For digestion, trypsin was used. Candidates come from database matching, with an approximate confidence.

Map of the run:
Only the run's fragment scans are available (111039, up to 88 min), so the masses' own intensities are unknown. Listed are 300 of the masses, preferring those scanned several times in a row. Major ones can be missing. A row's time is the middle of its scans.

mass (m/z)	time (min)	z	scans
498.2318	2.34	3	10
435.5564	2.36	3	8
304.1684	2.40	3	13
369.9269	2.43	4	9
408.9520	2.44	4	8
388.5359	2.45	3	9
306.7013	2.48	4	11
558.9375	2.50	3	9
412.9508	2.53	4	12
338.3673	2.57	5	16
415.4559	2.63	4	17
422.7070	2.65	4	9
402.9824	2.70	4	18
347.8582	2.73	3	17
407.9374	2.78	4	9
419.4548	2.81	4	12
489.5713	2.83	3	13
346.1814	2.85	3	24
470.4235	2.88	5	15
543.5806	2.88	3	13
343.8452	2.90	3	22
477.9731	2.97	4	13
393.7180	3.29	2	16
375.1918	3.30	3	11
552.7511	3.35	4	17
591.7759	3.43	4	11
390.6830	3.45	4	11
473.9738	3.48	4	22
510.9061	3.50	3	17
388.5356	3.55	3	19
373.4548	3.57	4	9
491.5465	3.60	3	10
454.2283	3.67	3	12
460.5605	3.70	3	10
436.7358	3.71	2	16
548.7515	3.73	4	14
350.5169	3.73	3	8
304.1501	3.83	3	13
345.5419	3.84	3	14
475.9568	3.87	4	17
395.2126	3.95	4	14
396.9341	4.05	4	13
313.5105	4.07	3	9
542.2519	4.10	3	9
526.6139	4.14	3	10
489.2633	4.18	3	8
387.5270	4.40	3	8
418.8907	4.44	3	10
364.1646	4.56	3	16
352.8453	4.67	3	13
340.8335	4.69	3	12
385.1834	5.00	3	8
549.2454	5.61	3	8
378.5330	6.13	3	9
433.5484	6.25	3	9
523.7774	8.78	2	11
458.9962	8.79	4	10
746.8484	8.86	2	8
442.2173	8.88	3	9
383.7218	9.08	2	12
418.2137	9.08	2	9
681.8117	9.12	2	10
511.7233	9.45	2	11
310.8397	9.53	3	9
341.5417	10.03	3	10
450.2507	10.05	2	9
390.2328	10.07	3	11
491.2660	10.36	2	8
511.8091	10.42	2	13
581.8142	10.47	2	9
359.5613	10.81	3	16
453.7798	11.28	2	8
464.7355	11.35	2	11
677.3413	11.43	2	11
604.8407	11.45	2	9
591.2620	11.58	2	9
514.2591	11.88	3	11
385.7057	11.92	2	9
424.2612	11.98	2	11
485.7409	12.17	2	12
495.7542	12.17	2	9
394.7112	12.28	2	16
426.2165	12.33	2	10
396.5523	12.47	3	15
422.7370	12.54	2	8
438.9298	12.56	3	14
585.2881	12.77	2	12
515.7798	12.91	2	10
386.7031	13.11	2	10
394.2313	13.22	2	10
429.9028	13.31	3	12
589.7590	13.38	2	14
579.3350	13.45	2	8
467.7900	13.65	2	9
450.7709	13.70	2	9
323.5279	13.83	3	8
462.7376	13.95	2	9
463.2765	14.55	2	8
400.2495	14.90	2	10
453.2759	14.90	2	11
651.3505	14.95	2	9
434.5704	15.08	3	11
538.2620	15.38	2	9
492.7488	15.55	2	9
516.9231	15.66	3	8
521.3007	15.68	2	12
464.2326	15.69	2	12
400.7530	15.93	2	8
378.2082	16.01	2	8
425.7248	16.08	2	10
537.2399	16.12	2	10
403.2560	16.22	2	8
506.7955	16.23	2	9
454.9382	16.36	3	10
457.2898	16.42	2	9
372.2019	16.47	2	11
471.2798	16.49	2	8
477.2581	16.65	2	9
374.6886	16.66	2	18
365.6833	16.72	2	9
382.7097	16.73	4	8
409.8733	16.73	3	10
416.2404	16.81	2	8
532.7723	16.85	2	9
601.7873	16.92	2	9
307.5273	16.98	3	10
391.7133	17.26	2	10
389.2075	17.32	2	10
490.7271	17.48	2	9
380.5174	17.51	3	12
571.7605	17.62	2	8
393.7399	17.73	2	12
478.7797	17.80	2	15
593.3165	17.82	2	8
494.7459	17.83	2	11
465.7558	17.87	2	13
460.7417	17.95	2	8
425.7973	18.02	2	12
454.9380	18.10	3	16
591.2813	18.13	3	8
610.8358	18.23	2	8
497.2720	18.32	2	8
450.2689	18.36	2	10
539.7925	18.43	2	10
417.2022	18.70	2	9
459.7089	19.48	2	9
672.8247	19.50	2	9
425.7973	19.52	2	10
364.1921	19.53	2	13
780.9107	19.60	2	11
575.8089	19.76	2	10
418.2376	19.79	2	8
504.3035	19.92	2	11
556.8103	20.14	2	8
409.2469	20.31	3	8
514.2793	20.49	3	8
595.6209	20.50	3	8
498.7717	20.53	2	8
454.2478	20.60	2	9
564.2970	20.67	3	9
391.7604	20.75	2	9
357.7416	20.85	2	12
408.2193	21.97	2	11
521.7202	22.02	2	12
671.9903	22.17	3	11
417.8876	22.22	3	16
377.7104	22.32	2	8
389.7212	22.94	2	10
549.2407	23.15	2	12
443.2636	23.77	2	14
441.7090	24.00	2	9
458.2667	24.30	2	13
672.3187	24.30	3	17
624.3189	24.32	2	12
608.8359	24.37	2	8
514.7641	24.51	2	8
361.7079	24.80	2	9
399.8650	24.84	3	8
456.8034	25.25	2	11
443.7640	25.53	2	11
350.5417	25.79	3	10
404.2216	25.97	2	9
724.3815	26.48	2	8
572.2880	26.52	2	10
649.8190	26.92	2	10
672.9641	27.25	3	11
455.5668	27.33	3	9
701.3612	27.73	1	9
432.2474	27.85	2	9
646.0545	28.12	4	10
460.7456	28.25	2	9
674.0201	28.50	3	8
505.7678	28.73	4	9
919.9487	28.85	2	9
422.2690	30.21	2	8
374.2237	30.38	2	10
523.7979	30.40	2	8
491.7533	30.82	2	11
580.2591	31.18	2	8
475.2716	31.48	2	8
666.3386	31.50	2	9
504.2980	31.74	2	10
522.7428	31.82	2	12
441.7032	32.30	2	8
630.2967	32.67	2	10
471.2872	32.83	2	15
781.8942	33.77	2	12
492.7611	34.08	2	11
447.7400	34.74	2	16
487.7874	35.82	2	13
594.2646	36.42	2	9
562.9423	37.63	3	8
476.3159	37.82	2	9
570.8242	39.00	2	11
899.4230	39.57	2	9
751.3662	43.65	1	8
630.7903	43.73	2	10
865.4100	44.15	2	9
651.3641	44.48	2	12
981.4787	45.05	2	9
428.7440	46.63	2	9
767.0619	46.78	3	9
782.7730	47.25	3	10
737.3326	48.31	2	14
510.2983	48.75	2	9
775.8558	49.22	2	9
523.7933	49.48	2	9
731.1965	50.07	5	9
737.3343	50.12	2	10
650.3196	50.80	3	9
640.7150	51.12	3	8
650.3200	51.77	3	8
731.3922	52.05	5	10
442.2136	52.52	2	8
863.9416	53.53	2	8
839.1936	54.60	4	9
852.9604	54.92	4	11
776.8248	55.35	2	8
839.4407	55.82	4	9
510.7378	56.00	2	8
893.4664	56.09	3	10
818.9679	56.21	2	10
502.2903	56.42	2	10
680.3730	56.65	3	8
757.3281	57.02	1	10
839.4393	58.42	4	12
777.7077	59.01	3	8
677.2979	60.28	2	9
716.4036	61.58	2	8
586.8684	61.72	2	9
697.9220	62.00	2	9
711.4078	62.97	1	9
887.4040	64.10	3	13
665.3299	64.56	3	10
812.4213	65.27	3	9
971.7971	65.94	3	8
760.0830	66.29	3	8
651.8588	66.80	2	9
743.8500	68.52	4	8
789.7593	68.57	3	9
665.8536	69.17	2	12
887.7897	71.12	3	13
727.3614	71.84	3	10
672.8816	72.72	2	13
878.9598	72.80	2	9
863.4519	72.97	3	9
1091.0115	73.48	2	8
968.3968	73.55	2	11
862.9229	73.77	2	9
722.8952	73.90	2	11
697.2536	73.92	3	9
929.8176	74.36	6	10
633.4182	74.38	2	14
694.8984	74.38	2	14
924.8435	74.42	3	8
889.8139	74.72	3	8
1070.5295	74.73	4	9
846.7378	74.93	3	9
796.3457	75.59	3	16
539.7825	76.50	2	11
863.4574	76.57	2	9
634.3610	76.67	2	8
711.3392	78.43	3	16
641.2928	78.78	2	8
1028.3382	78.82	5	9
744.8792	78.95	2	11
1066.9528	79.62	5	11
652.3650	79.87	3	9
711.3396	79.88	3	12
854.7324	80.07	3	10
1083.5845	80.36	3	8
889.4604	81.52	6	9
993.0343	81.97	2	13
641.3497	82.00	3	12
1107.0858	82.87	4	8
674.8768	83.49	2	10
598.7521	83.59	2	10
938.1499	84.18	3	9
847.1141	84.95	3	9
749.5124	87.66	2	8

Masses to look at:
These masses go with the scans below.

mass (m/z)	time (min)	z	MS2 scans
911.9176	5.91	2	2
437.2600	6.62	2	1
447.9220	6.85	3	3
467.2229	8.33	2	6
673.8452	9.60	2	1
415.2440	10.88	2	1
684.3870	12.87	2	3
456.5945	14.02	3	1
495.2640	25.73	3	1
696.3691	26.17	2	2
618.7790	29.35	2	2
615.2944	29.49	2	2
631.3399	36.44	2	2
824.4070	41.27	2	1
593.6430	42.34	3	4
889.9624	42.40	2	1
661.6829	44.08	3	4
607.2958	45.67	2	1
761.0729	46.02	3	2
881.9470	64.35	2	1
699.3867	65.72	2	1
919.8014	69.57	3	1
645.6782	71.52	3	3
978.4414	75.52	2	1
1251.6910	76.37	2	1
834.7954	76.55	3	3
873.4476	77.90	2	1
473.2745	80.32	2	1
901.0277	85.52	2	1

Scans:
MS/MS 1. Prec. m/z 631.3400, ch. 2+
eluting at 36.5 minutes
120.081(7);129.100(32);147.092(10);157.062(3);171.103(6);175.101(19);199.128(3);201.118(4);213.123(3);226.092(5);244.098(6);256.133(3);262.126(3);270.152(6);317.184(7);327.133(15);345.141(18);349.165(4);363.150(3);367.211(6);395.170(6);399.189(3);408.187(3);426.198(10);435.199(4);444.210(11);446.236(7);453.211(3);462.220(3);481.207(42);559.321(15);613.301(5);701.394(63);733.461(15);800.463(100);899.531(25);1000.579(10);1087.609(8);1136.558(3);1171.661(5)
Ion assignments: 446.236 y4; 559.321 y5; 701.394 y7; 800.463 y8; 899.531 y9; 1000.579 y10; 1087.609 y11; 363.150 b4; 462.220 b5; 157.062 b2-H2O; 345.141 b4-H2O; 444.210 b5-H2O
Sequence: SSSTVVAALEAAR
P(correct): 99%

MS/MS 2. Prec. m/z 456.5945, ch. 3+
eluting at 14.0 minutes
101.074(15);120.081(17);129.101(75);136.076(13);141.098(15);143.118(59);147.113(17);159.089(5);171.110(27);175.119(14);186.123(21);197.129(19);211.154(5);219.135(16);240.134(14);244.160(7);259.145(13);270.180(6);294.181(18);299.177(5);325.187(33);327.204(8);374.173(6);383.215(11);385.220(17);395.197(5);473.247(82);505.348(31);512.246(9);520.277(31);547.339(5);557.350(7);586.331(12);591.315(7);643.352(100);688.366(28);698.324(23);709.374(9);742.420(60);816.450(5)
Ion assignments: 147.113 y1; 294.181 y2; 520.277 y4; 591.315 y5; 688.366 y6; 586.331 y10²⁺; 197.129 b2; 325.187 b3; 129.101 y1-H2O; 374.173 int. PEF; 120.081 imm F
Sequence: [Delta:H(2)C(2)]-VAQVQKPAPEFK
P(correct): 85%
Not ruled out: another sequence or form (15%)

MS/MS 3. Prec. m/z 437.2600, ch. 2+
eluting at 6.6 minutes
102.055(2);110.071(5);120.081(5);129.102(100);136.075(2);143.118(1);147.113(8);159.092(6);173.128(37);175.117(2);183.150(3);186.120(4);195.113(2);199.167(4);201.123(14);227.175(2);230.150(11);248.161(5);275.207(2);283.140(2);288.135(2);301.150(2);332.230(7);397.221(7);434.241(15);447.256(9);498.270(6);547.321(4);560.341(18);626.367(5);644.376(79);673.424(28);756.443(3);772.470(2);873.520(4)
Ion assignments: 147.113 y1; 248.161 y2; 434.241 y3; 547.321 y4; 644.376 y5; 772.470 y6; 230.150 b2; 626.367 b5; 129.102 y1-H2O; 873.520 precursor; 397.221 int. PLW; 498.270 int. PLWT; 159.092 imm W
Sequence: TKPLWTK
P(correct): 90%

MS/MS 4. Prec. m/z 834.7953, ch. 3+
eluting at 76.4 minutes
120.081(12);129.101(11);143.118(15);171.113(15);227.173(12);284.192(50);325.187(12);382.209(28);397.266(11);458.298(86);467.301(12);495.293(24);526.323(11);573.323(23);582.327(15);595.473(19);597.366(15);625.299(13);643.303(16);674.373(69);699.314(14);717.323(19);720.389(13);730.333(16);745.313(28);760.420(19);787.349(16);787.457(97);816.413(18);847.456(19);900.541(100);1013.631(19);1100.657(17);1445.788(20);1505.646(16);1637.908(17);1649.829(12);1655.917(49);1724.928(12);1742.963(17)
Ion assignments: 458.298 y4; 573.323 y5; 674.373 y6; 787.457 y7; 900.541 y8; 1013.631 y9; 1100.657 y10; 1445.788 y14; 1655.917 y16; 1742.963 y17; 171.113 b2; 526.323 b5; 597.366 b6; 760.420 b7; 847.456 b8; 129.101 y1-H2O; 1637.908 y16-H2O; 1724.928 y17-H2O; 143.118 a2
Sequence: GILLEAYSPLGSSNSLLLTDPTIK
P(correct): 99%

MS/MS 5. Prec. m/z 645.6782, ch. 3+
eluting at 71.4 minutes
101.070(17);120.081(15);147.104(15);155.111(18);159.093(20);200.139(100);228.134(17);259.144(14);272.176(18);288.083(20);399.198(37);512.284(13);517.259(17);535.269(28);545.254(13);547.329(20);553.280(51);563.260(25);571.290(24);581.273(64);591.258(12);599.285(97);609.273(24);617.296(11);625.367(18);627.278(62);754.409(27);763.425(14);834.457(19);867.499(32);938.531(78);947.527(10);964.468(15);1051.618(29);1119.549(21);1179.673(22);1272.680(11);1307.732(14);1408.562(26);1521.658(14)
Ion assignments: 399.198 y3; 512.284 y4; 625.367 y5; 754.409 y6; 867.499 y7; 938.531 y8; 1051.618 y9; 1179.673 y10; 1307.732 y11; 228.134 b2; 200.139 a2; 288.083 int. DDG; 101.070 imm Q
Sequence: NIDDGIQQIAIELIHDK
P(correct): 99%

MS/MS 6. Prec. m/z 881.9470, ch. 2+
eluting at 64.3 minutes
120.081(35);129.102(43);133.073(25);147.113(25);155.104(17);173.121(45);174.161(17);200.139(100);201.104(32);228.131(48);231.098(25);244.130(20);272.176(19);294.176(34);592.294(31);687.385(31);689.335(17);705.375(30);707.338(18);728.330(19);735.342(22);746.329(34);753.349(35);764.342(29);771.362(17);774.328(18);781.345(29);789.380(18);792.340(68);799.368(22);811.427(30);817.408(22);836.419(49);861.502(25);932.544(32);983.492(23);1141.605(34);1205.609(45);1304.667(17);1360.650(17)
Ion assignments: 147.113 y1; 294.176 y2; 687.385 y5; 1205.609 y10; 1304.667 y11; 228.131 b2; 129.102 y1-H2O; 1141.605 y10-CH4SO; 200.139 a2; 120.081 imm F
Sequence: NITEVGTM[Oxidation]NVFFVFK with an M+1 precursor
P(correct): 80%
Not ruled out: another sequence or form (20%)

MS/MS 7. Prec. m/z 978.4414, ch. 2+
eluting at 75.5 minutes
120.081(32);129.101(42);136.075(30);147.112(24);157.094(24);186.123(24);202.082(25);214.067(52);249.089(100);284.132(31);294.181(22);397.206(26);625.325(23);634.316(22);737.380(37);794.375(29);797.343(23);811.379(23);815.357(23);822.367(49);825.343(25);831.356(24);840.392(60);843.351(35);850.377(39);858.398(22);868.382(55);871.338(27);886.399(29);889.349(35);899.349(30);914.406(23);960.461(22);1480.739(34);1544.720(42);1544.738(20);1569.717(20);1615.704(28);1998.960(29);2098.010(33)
Ion assignments: 147.112 y1; 294.181 y2; 737.380 y5; 1544.720 y12; 249.089 b2; 129.101 y1-H2O; 120.081 imm F; 136.075 imm Y
Sequence: TM[Oxidation]YPSFM[Oxidation]ESIWWAFK
P(correct): 90%

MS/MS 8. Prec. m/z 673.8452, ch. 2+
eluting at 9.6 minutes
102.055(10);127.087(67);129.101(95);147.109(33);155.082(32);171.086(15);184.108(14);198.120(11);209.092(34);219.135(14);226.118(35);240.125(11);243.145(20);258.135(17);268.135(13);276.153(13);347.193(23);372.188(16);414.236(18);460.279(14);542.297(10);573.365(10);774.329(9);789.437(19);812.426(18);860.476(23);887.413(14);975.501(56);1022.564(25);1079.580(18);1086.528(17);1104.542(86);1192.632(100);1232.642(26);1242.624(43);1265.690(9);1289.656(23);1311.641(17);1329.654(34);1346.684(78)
Ion assignments: 276.153 y2; 347.193 y3; 460.279 y4; 573.365 y5; 789.437 y7; 860.476 y8; 975.501 y9; 1104.542 y10; 1232.642 y11; 243.145 b2; 372.188 b3; 774.329 b7; 887.413 b8; 1086.528 y10-H2O; 226.118 b2-NH3; 1346.684 precursor; 102.055 imm E
Sequence: NKEDASELLAEK
P(correct): 99%

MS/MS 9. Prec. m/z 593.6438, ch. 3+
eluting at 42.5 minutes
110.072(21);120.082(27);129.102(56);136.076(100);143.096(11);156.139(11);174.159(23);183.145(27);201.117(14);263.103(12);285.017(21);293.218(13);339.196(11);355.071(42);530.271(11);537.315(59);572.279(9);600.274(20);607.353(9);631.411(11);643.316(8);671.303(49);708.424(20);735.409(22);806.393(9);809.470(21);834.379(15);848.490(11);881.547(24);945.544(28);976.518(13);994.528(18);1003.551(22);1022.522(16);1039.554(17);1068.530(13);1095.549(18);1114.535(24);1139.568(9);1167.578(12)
Ion assignments: 607.353 y5; 735.409 y6; 848.490 y7; 945.544 y8; 600.274 b5; 671.303 b6; 834.379 b7; 129.102 y1-H2O; 881.547 y8-CH4SO; 572.279 a5; 643.316 a6; 110.072 imm H; 120.082 imm F; 136.076 imm Y
Sequence: HSEFVAYPIQLM[Oxidation]VTK
P(correct): 90%

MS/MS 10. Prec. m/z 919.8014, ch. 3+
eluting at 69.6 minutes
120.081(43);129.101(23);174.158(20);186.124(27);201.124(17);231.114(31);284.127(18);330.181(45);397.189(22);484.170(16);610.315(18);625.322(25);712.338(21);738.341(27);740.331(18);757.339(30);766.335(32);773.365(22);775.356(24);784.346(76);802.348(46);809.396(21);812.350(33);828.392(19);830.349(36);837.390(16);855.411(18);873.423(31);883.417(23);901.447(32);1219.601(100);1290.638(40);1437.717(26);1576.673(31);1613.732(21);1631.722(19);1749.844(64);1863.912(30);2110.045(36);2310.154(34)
Ion assignments: 1219.601 y10; 610.315 y10²⁺; 1290.638 y11; 1437.717 y12; 1749.844 y15; 1863.912 y16; 2110.045 y18; 2310.154 y20; 231.114 b2-H2O; 330.181 b3-H2O; 120.081 imm F
Sequence: FTVVSIFVNPSQFAPSEDLDKYPR with an M+1 precursor
P(correct): 90%

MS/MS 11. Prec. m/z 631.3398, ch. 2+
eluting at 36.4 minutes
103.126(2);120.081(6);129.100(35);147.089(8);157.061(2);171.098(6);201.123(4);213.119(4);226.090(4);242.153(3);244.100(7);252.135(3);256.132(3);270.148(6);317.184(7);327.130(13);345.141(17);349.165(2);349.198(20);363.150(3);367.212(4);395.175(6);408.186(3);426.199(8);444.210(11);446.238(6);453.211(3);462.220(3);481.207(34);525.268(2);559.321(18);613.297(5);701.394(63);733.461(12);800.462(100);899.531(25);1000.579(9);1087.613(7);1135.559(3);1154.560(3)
The same precursor as scan 1 and at about the same time. Recurring here: scan 1's b5, y4, y5, y7, y8, y9, y10 and y11.
Ion assignments: 446.238 y4; 559.321 y5; 701.394 y7; 800.462 y8; 899.531 y9; 1000.579 y10; 1087.613 y11; 363.150 b4; 462.220 b5; 157.061 b2-H2O; 345.141 b4-H2O; 444.210 b5-H2O; 201.123 int. TV
Sequence: SSSTVVAALEAAR
P(correct): 99%

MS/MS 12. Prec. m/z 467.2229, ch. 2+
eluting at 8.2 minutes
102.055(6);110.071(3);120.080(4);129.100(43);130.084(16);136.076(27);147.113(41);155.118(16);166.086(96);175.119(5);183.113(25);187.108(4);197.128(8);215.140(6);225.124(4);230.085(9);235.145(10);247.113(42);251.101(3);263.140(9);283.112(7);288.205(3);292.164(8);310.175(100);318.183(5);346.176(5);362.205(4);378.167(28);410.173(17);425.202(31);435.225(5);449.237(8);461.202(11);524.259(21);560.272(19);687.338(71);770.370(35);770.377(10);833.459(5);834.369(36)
Ion assignments: 147.113 y1; 310.175 y2; 425.202 y3; 687.338 y5; 834.369 y6; 247.113 b2; 410.173 b3; 130.084 y1-NH3; 292.164 y2-H2O; 770.370 y6-CH4SO; 183.113 b2-CH4SO; 346.176 b3-CH4SO; 560.272 b5-CH4SO; 435.225 precursor-CH4SO²⁺; 235.145 int. YV-CO; 263.140 int. YV; 378.167 int. YVD; 136.076 imm Y
Sequence: VM[Oxidation]YVDYK
P(correct): 99%

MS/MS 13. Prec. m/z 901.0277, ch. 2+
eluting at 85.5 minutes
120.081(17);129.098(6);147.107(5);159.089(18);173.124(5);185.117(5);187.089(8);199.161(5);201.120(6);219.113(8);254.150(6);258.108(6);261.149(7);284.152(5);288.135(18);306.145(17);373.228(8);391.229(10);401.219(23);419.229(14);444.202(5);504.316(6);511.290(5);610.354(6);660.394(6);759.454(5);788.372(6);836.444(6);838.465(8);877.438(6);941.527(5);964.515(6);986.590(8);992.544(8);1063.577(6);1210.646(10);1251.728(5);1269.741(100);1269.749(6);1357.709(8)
Ion assignments: 660.394 y6; 986.590 y9; 1269.741 y12; 219.113 b2; 306.145 b3; 419.229 b4; 1251.728 y12-H2O; 288.135 b3-H2O; 401.219 b4-H2O; 511.290 int. PSVVQ; 610.354 int. PSVVQV; 120.081 imm F
Sequence: FASLIPSVVQVLDATIK
P(correct): 90%

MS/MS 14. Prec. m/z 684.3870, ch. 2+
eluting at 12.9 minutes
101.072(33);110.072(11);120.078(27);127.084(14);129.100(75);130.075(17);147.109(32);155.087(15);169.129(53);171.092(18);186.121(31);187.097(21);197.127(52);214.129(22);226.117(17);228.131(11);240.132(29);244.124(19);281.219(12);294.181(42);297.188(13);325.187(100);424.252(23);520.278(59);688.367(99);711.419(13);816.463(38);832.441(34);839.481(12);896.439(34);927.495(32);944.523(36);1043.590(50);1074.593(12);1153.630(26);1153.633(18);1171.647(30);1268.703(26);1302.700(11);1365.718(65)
The same neutral mass as scan 2, at another charge. Recurring here: scan 2's b2, b3, y2, y4 and y6.
Ion assignments: 294.181 y2; 520.278 y4; 688.367 y6; 816.463 y7; 944.523 y8; 1043.590 y9; 1171.647 y10; 197.127 b2; 325.187 b3; 424.252 b4; 1074.593 b10; 927.495 y8-NH3; 1153.633 y10-H2O; 101.072 imm Q
Sequence: [Delta:H(2)C(2)]-VAQVQKPAPEFK
P(correct): 65%
Not ruled out: another sequence or form (35%)

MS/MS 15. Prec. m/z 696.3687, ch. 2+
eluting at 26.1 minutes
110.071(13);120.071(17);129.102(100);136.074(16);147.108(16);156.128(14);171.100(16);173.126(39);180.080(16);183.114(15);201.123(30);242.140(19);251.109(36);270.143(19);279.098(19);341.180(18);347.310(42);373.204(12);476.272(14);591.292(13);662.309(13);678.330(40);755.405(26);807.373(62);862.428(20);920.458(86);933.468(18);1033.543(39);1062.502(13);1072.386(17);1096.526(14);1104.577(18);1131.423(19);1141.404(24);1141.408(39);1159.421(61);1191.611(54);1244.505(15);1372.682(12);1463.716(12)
Ion assignments: 476.272 y4; 678.330 y6; 807.373 y7; 920.458 y8; 1033.543 y9; 1104.577 y10; 1191.611 y11; 201.123 b2; 129.102 y1-H2O; 183.114 b2-H2O; 270.143 b3-H2O; 341.180 b4-H2O; 173.126 a2
Sequence: VTSALLESDSIEK
P(correct): 99%

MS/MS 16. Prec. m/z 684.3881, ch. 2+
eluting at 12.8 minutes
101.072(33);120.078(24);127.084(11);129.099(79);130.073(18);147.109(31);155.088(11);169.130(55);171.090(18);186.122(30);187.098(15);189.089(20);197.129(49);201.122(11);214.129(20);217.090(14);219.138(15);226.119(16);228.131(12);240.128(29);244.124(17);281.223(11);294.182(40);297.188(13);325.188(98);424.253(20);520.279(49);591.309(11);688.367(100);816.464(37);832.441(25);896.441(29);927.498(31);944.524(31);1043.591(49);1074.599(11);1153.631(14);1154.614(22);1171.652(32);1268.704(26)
The same neutral mass as scan 2, at another charge. Shared peaks include scan 2's b2, b3, y2, y4, y5 and y6.
Ion assignments: 294.182 y2; 520.279 y4; 591.309 y5; 688.367 y6; 816.464 y7; 944.524 y8; 1043.591 y9; 1171.652 y10; 197.129 b2; 325.188 b3; 424.253 b4; 1074.599 b10; 927.498 y8-NH3; 1153.631 y10-H2O; 1154.614 y10-NH3; 101.072 imm Q
Sequence: [Delta:H(2)C(2)]-VAQVQKPAPEFK
P(correct): 75%
Not ruled out: another sequence or form (25%)

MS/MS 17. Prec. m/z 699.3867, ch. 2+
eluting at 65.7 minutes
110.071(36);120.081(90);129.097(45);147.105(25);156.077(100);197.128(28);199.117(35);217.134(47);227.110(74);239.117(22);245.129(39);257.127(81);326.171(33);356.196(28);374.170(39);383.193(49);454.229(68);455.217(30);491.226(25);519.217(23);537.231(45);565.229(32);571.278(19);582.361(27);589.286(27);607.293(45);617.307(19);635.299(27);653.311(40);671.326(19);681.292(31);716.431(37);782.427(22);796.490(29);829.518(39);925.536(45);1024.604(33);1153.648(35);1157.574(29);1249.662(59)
Ion assignments: 156.077 y1; 257.127 y2; 356.196 y3; 582.361 y5; 796.490 y7; 925.536 y8; 1024.604 y9; 1153.648 y10; 245.129 b2; 374.170 b3; 239.117 y2-H2O; 217.134 a2; 326.171 int. PEV; 455.217 int. PEVE; 110.071 imm H; 120.081 imm F
Sequence: FPEVETILLVTH
P(correct): 99%

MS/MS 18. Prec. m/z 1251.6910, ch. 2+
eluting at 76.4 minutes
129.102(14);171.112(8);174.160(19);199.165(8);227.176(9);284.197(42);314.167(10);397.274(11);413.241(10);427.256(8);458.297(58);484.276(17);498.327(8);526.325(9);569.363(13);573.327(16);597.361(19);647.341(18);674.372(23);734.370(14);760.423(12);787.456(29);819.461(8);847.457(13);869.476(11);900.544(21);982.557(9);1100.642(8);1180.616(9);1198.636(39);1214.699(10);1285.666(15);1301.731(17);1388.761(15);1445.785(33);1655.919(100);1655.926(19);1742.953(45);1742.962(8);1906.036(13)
The same neutral mass as scan 4, in a different charge state and at about the same time. Recurring here: scan 4's y4, y5, y6, y7, y8, y14, y16 and y17.
Ion assignments: 458.297 y4; 573.327 y5; 674.372 y6; 787.456 y7; 900.544 y8; 1214.699 y11; 1301.731 y12; 1388.761 y13; 1445.785 y14; 1655.919 y16; 1742.953 y17; 171.112 b2; 284.197 b3; 526.325 b5; 597.361 b6; 760.423 b7; 847.457 b8; 129.102 y1-H2O; 819.461 y16-H2O²⁺; 498.327 a5; 569.363 a6; 227.176 int. IL; 427.256 int. LLEA
Sequence: GILLEAYSPLGSSNSLLLTDPTIK
P(correct): 99%

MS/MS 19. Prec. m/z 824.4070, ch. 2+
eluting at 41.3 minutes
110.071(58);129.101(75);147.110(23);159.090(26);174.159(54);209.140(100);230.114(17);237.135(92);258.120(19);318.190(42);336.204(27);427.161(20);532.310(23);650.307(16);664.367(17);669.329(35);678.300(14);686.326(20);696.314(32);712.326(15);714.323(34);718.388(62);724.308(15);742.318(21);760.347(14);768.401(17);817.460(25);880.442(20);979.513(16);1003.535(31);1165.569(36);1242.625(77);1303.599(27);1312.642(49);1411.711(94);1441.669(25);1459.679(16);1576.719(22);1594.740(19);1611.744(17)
Ion assignments: 237.135 b2; 336.204 b3; 669.329 b6; 768.401 b7; 129.101 y1-H2O; 318.190 b3-H2O; 209.140 a2; 110.071 imm H
Sequence: HVVFGEVSEGM[Oxidation]DVVK
P(correct): 90%

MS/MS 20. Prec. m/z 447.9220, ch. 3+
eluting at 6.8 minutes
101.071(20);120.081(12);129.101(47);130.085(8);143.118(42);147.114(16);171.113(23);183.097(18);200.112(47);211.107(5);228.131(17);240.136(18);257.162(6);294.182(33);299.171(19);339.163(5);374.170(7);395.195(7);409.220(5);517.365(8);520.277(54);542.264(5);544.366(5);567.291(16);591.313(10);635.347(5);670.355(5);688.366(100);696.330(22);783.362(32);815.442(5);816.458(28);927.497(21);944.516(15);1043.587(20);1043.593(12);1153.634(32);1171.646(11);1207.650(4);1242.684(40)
Relative to scan 2, this peptide measures about 26.02 Da lighter. The peaks in common include that scan's y1, y2, y4, y5 and y6. Shifted by that mass: scan 2's b2 to 171.113, b3 to 299.171.
Ion assignments: 147.114 y1; 294.182 y2; 520.277 y4; 591.313 y5; 688.366 y6; 816.458 y7; 944.516 y8; 1043.587 y9; 1171.646 y10; 1242.684 y11; 171.113 b2; 299.171 b3; 129.101 y1-H2O; 130.085 y1-NH3; 670.355 y6-H2O; 927.497 y8-NH3; 1153.634 y10-H2O; 143.118 a2; 257.162 int. QK; 374.170 int. PEF; 395.195 int. PAPE; 542.264 int. PAPEF; 101.071 imm Q; 120.081 imm F
Sequence: VAQVQKPAPEFK
P(correct): 99%

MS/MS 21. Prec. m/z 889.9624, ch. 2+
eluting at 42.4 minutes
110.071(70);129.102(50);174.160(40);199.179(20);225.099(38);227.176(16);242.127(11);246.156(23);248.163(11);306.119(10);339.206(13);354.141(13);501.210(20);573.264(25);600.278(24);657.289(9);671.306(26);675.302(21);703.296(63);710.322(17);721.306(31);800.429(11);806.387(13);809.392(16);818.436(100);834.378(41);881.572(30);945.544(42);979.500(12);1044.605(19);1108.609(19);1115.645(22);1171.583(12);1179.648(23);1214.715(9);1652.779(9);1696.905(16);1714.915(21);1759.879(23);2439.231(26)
The same neutral mass as scan 9, in a different charge state and at about the same time. Shared peaks include scan 9's b5, b7 and y8.
Ion assignments: 248.163 y2; 945.544 y8; 1108.609 y9; 1179.648 y10; 225.099 b2; 354.141 b3; 501.210 b4; 600.278 b5; 834.378 b7; 129.102 y1-H2O; 1044.605 y9-CH4SO; 1115.645 y10-CH4SO; 1214.715 y11-CH4SO; 806.387 a7; 339.206 int. PIQ; 110.071 imm H
Sequence: HSEFVAYPIQLM[Oxidation]VTK
P(correct): 99%

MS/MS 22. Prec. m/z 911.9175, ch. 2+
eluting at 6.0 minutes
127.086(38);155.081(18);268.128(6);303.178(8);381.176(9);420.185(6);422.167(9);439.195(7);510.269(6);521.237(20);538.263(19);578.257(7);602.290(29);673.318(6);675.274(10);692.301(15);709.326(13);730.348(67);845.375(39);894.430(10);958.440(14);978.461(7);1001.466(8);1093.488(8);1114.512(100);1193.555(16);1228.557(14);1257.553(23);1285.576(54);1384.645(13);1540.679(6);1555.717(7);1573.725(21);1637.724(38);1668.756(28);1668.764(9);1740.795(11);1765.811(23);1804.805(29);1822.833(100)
Ion assignments: -
Sequence: no confident match

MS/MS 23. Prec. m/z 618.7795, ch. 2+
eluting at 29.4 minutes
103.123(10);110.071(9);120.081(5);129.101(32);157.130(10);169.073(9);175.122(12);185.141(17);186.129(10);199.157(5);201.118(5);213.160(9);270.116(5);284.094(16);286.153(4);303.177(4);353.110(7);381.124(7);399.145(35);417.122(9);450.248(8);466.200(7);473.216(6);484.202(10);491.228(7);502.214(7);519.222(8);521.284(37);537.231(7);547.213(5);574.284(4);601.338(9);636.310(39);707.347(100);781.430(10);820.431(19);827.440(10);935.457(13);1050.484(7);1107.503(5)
Ion assignments: 303.177 y2; 450.248 y3; 521.284 y4; 636.310 y5; 707.347 y6; 820.431 y7; 935.457 y8; 1050.484 y9; 1107.503 y10; 417.122 b4; 286.153 y2-NH3; 120.081 imm F
Sequence: EGDDIADAFQR
P(correct): 99%

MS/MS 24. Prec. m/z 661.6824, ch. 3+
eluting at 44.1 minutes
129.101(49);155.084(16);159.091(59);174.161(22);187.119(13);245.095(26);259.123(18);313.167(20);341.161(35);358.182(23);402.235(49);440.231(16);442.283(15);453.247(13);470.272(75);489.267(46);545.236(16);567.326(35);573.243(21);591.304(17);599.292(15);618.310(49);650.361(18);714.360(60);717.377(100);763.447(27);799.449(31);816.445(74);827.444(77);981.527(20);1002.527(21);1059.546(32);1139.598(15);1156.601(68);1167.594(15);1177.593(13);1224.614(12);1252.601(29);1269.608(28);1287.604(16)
Ion assignments: 402.235 y4; 489.267 y5; 618.310 y6; 717.377 y7; 816.445 y8; 1002.527 y9; 1059.546 y10; 1156.601 y11; 470.272 b5; 567.326 b6; 714.360 b7; 827.444 b8; 981.527 b10; 1167.594 b11; 129.101 y1-H2O; 453.247 b5-NH3; 650.361 b7-CH4SO; 763.447 b8-CH4SO; 799.449 a8; 1139.598 a11; 245.095 int. PM[Oxidation]; 341.161 int. PGW; 358.182 int. IPM[Oxidation]; 440.231 int. PGWV; 159.091 imm W
Sequence: KGGNIPM[Oxidation]IPGWVVESPTGK
P(correct): 99%

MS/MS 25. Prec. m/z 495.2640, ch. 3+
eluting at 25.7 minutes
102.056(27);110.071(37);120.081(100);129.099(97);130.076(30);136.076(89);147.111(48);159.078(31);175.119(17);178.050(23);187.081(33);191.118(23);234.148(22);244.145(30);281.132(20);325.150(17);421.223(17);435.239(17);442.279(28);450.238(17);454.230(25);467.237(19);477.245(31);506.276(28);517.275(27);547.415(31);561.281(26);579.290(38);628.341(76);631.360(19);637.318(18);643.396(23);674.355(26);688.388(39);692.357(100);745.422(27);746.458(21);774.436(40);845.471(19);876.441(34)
Ion assignments: 175.119 y1; 435.239 y3; 506.276 y4; 579.290 b6; 442.279 y4-CH4SO; 628.341 y6-CH4SO; 561.281 b6-H2O; 674.355 b7-H2O; 102.056 a1; 159.078 a2; 110.071 imm H
Sequence: EGVHGVLVGEALM[Oxidation]R with an M+1 precursor
P(correct): 75%
Not ruled out: another sequence or form (25%)

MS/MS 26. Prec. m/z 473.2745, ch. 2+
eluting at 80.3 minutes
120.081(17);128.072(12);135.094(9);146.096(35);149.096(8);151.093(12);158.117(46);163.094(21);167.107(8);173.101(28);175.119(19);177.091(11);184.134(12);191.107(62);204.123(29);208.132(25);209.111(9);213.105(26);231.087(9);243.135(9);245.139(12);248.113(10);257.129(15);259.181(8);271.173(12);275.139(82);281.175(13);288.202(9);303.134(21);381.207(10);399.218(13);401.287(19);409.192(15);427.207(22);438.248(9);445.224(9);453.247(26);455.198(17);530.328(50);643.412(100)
Ion assignments: 175.119 y1; 288.202 y2; 530.328 y4; 643.412 y5; 271.173 y2-NH3
Sequence: TSNLLEIR
P(correct): 50%
Not ruled out: another sequence or form (50%)

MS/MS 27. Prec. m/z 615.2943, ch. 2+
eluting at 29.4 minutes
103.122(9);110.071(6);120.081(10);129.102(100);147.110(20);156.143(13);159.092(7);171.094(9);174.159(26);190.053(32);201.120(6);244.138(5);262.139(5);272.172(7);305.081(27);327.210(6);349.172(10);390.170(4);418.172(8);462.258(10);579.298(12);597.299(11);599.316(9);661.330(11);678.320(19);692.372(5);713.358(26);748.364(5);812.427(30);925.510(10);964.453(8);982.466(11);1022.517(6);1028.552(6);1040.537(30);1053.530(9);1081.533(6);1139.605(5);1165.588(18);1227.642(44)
Ion assignments: 262.139 y2; 349.172 y3; 462.258 y4; 599.316 y5; 713.358 y6; 812.427 y7; 925.510 y8; 1040.537 y9; 190.053 b1; 305.081 b2; 129.102 y1-H2O; 390.170 a3; 110.071 imm H
Sequence: [Acetyl]-M[Oxidation]DLVNHLSDK
P(correct): 99%

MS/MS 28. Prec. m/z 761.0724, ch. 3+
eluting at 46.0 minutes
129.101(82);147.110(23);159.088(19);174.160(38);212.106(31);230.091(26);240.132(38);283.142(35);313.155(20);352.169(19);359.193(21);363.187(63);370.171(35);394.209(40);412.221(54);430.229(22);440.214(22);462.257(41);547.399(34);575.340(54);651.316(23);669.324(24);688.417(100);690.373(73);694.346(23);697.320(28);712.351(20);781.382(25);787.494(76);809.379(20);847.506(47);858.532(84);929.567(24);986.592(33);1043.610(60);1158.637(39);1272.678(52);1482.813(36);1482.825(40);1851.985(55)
Ion assignments: 363.187 y3; 462.257 y4; 575.340 y5; 787.494 y7; 858.532 y8; 929.567 y9; 986.592 y10; 1043.610 y11; 1158.637 y12; 1272.678 y13; 1482.813 y15; 1851.985 y19; 359.193 b4; 430.229 b5; 129.101 y1-H2O; 240.132 b3-H2O; 412.221 b5-H2O; 694.346 b8-H2O; 781.382 b9-H2O; 283.142 int. APN; 370.171 int. PNAS; 440.214 int. PIND
Sequence: GTVTAPNASPINDGGAAVILVSEK
P(correct): 99%

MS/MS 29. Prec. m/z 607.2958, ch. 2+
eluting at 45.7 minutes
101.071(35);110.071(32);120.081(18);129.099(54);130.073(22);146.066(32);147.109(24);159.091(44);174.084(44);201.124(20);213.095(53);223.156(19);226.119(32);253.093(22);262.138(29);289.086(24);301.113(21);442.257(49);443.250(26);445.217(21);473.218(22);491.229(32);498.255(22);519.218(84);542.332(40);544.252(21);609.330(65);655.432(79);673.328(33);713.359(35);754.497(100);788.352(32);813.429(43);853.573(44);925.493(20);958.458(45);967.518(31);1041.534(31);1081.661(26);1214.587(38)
Compared with scan 27, the neutral mass is about 16.00 Da lighter. Shared peaks include that scan's y2, y6 and y8. Moved by the same mass: scan 27's b2 to 289.086.
Ion assignments: 262.138 y2; 713.359 y6; 925.493 y8; 289.086 b2; 110.071 imm H
Sequence: [Acetyl]-MDLVNHLSDK
P(correct): 90%

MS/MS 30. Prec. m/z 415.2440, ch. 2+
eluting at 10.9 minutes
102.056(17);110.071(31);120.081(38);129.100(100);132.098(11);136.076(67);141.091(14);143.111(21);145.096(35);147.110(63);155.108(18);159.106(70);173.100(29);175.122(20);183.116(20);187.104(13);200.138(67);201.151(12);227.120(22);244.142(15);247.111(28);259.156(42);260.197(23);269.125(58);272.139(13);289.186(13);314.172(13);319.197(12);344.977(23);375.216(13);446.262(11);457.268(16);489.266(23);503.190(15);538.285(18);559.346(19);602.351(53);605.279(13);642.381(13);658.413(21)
Ion assignments: 147.110 y1; 260.197 y2; 489.266 y4; 602.351 y5; 200.138 a2
Sequence: NLINDIK
P(correct): 40%
Not ruled out: NILAEAAK (35%); another sequence or form (25%)
More than one peptide fits the precursor and some of the fragments.

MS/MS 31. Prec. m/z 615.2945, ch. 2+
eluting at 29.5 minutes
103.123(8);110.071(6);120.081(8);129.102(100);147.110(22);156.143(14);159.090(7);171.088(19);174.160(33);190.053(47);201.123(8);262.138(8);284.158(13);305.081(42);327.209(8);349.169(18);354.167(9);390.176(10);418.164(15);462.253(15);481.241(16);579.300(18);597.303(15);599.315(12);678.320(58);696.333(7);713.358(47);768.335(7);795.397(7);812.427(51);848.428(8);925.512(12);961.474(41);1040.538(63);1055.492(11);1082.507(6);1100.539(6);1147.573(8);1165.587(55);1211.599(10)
Same precursor as scan 27 and at about the same time. Recurring here: scan 27's y2, y3, y4, y5, y6, y7, y8 and y9.
Ion assignments: 262.138 y2; 349.169 y3; 462.253 y4; 599.315 y5; 713.358 y6; 812.427 y7; 925.512 y8; 1040.538 y9; 190.053 b1; 305.081 b2; 418.164 b3; 768.335 b6; 129.102 y1-H2O; 696.333 y6-NH3; 795.397 y7-NH3; 354.167 b3-CH4SO; 201.123 int. LS; 110.071 imm H
Sequence: [Acetyl]-M[Oxidation]DLVNHLSDK
P(correct): 99%

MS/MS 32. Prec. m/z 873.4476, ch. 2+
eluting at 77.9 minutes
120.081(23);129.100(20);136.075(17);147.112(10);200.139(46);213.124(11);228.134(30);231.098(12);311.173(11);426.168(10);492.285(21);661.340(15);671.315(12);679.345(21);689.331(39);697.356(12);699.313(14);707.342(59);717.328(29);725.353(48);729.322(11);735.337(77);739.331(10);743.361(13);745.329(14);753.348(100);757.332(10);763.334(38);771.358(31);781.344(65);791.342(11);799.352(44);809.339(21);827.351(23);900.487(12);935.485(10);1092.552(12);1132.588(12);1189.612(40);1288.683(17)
Ion assignments: 147.112 y1; 900.487 y7; 1132.588 y9; 1189.612 y10; 1288.683 y11; 228.134 b2; 311.173 b3-H2O; 697.356 b7-H2O; 200.139 a2; 120.081 imm F
Sequence: NITEVGTMNVFFVFK
P(correct): 90%

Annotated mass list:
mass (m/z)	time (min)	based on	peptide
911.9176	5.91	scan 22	unknown
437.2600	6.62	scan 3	TKPLWTK
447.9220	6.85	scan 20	VAQVQKPAPEFK
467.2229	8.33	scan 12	VM[Oxidation]YVDYK
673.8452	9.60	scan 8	NKEDASELLAEK
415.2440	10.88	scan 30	NLINDIK (only a guess)
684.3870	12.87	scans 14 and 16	[Delta:H(2)C(2)]-VAQVQKPAPEFK (uncertain)
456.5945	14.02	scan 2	[Delta:H(2)C(2)]-VAQVQKPAPEFK
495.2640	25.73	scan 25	EGVHGVLVGEALM[Oxidation]R with an M+1 precursor (uncertain)
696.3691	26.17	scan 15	VTSALLESDSIEK
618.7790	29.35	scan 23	EGDDIADAFQR
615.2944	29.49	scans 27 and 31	[Acetyl]-M[Oxidation]DLVNHLSDK
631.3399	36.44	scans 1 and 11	SSSTVVAALEAAR
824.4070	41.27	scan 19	HVVFGEVSEGM[Oxidation]DVVK
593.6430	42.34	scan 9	HSEFVAYPIQLM[Oxidation]VTK
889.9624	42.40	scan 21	HSEFVAYPIQLM[Oxidation]VTK
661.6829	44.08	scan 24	KGGNIPM[Oxidation]IPGWVVESPTGK
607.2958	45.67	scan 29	[Acetyl]-MDLVNHLSDK
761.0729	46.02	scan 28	GTVTAPNASPINDGGAAVILVSEK
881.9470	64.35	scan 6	NITEVGTM[Oxidation]NVFFVFK with an M+1 precursor (uncertain)
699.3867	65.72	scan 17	FPEVETILLVTH
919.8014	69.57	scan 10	FTVVSIFVNPSQFAPSEDLDKYPR with an M+1 precursor
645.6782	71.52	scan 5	NIDDGIQQIAIELIHDK
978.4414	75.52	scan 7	TM[Oxidation]YPSFM[Oxidation]ESIWWAFK
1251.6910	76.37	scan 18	GILLEAYSPLGSSNSLLLTDPTIK
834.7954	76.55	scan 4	GILLEAYSPLGSSNSLLLTDPTIK
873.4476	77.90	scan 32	NITEVGTMNVFFVFK
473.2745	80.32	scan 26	TSNLLEIR (uncertain)
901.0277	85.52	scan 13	FASLIPSVVQVLDATIK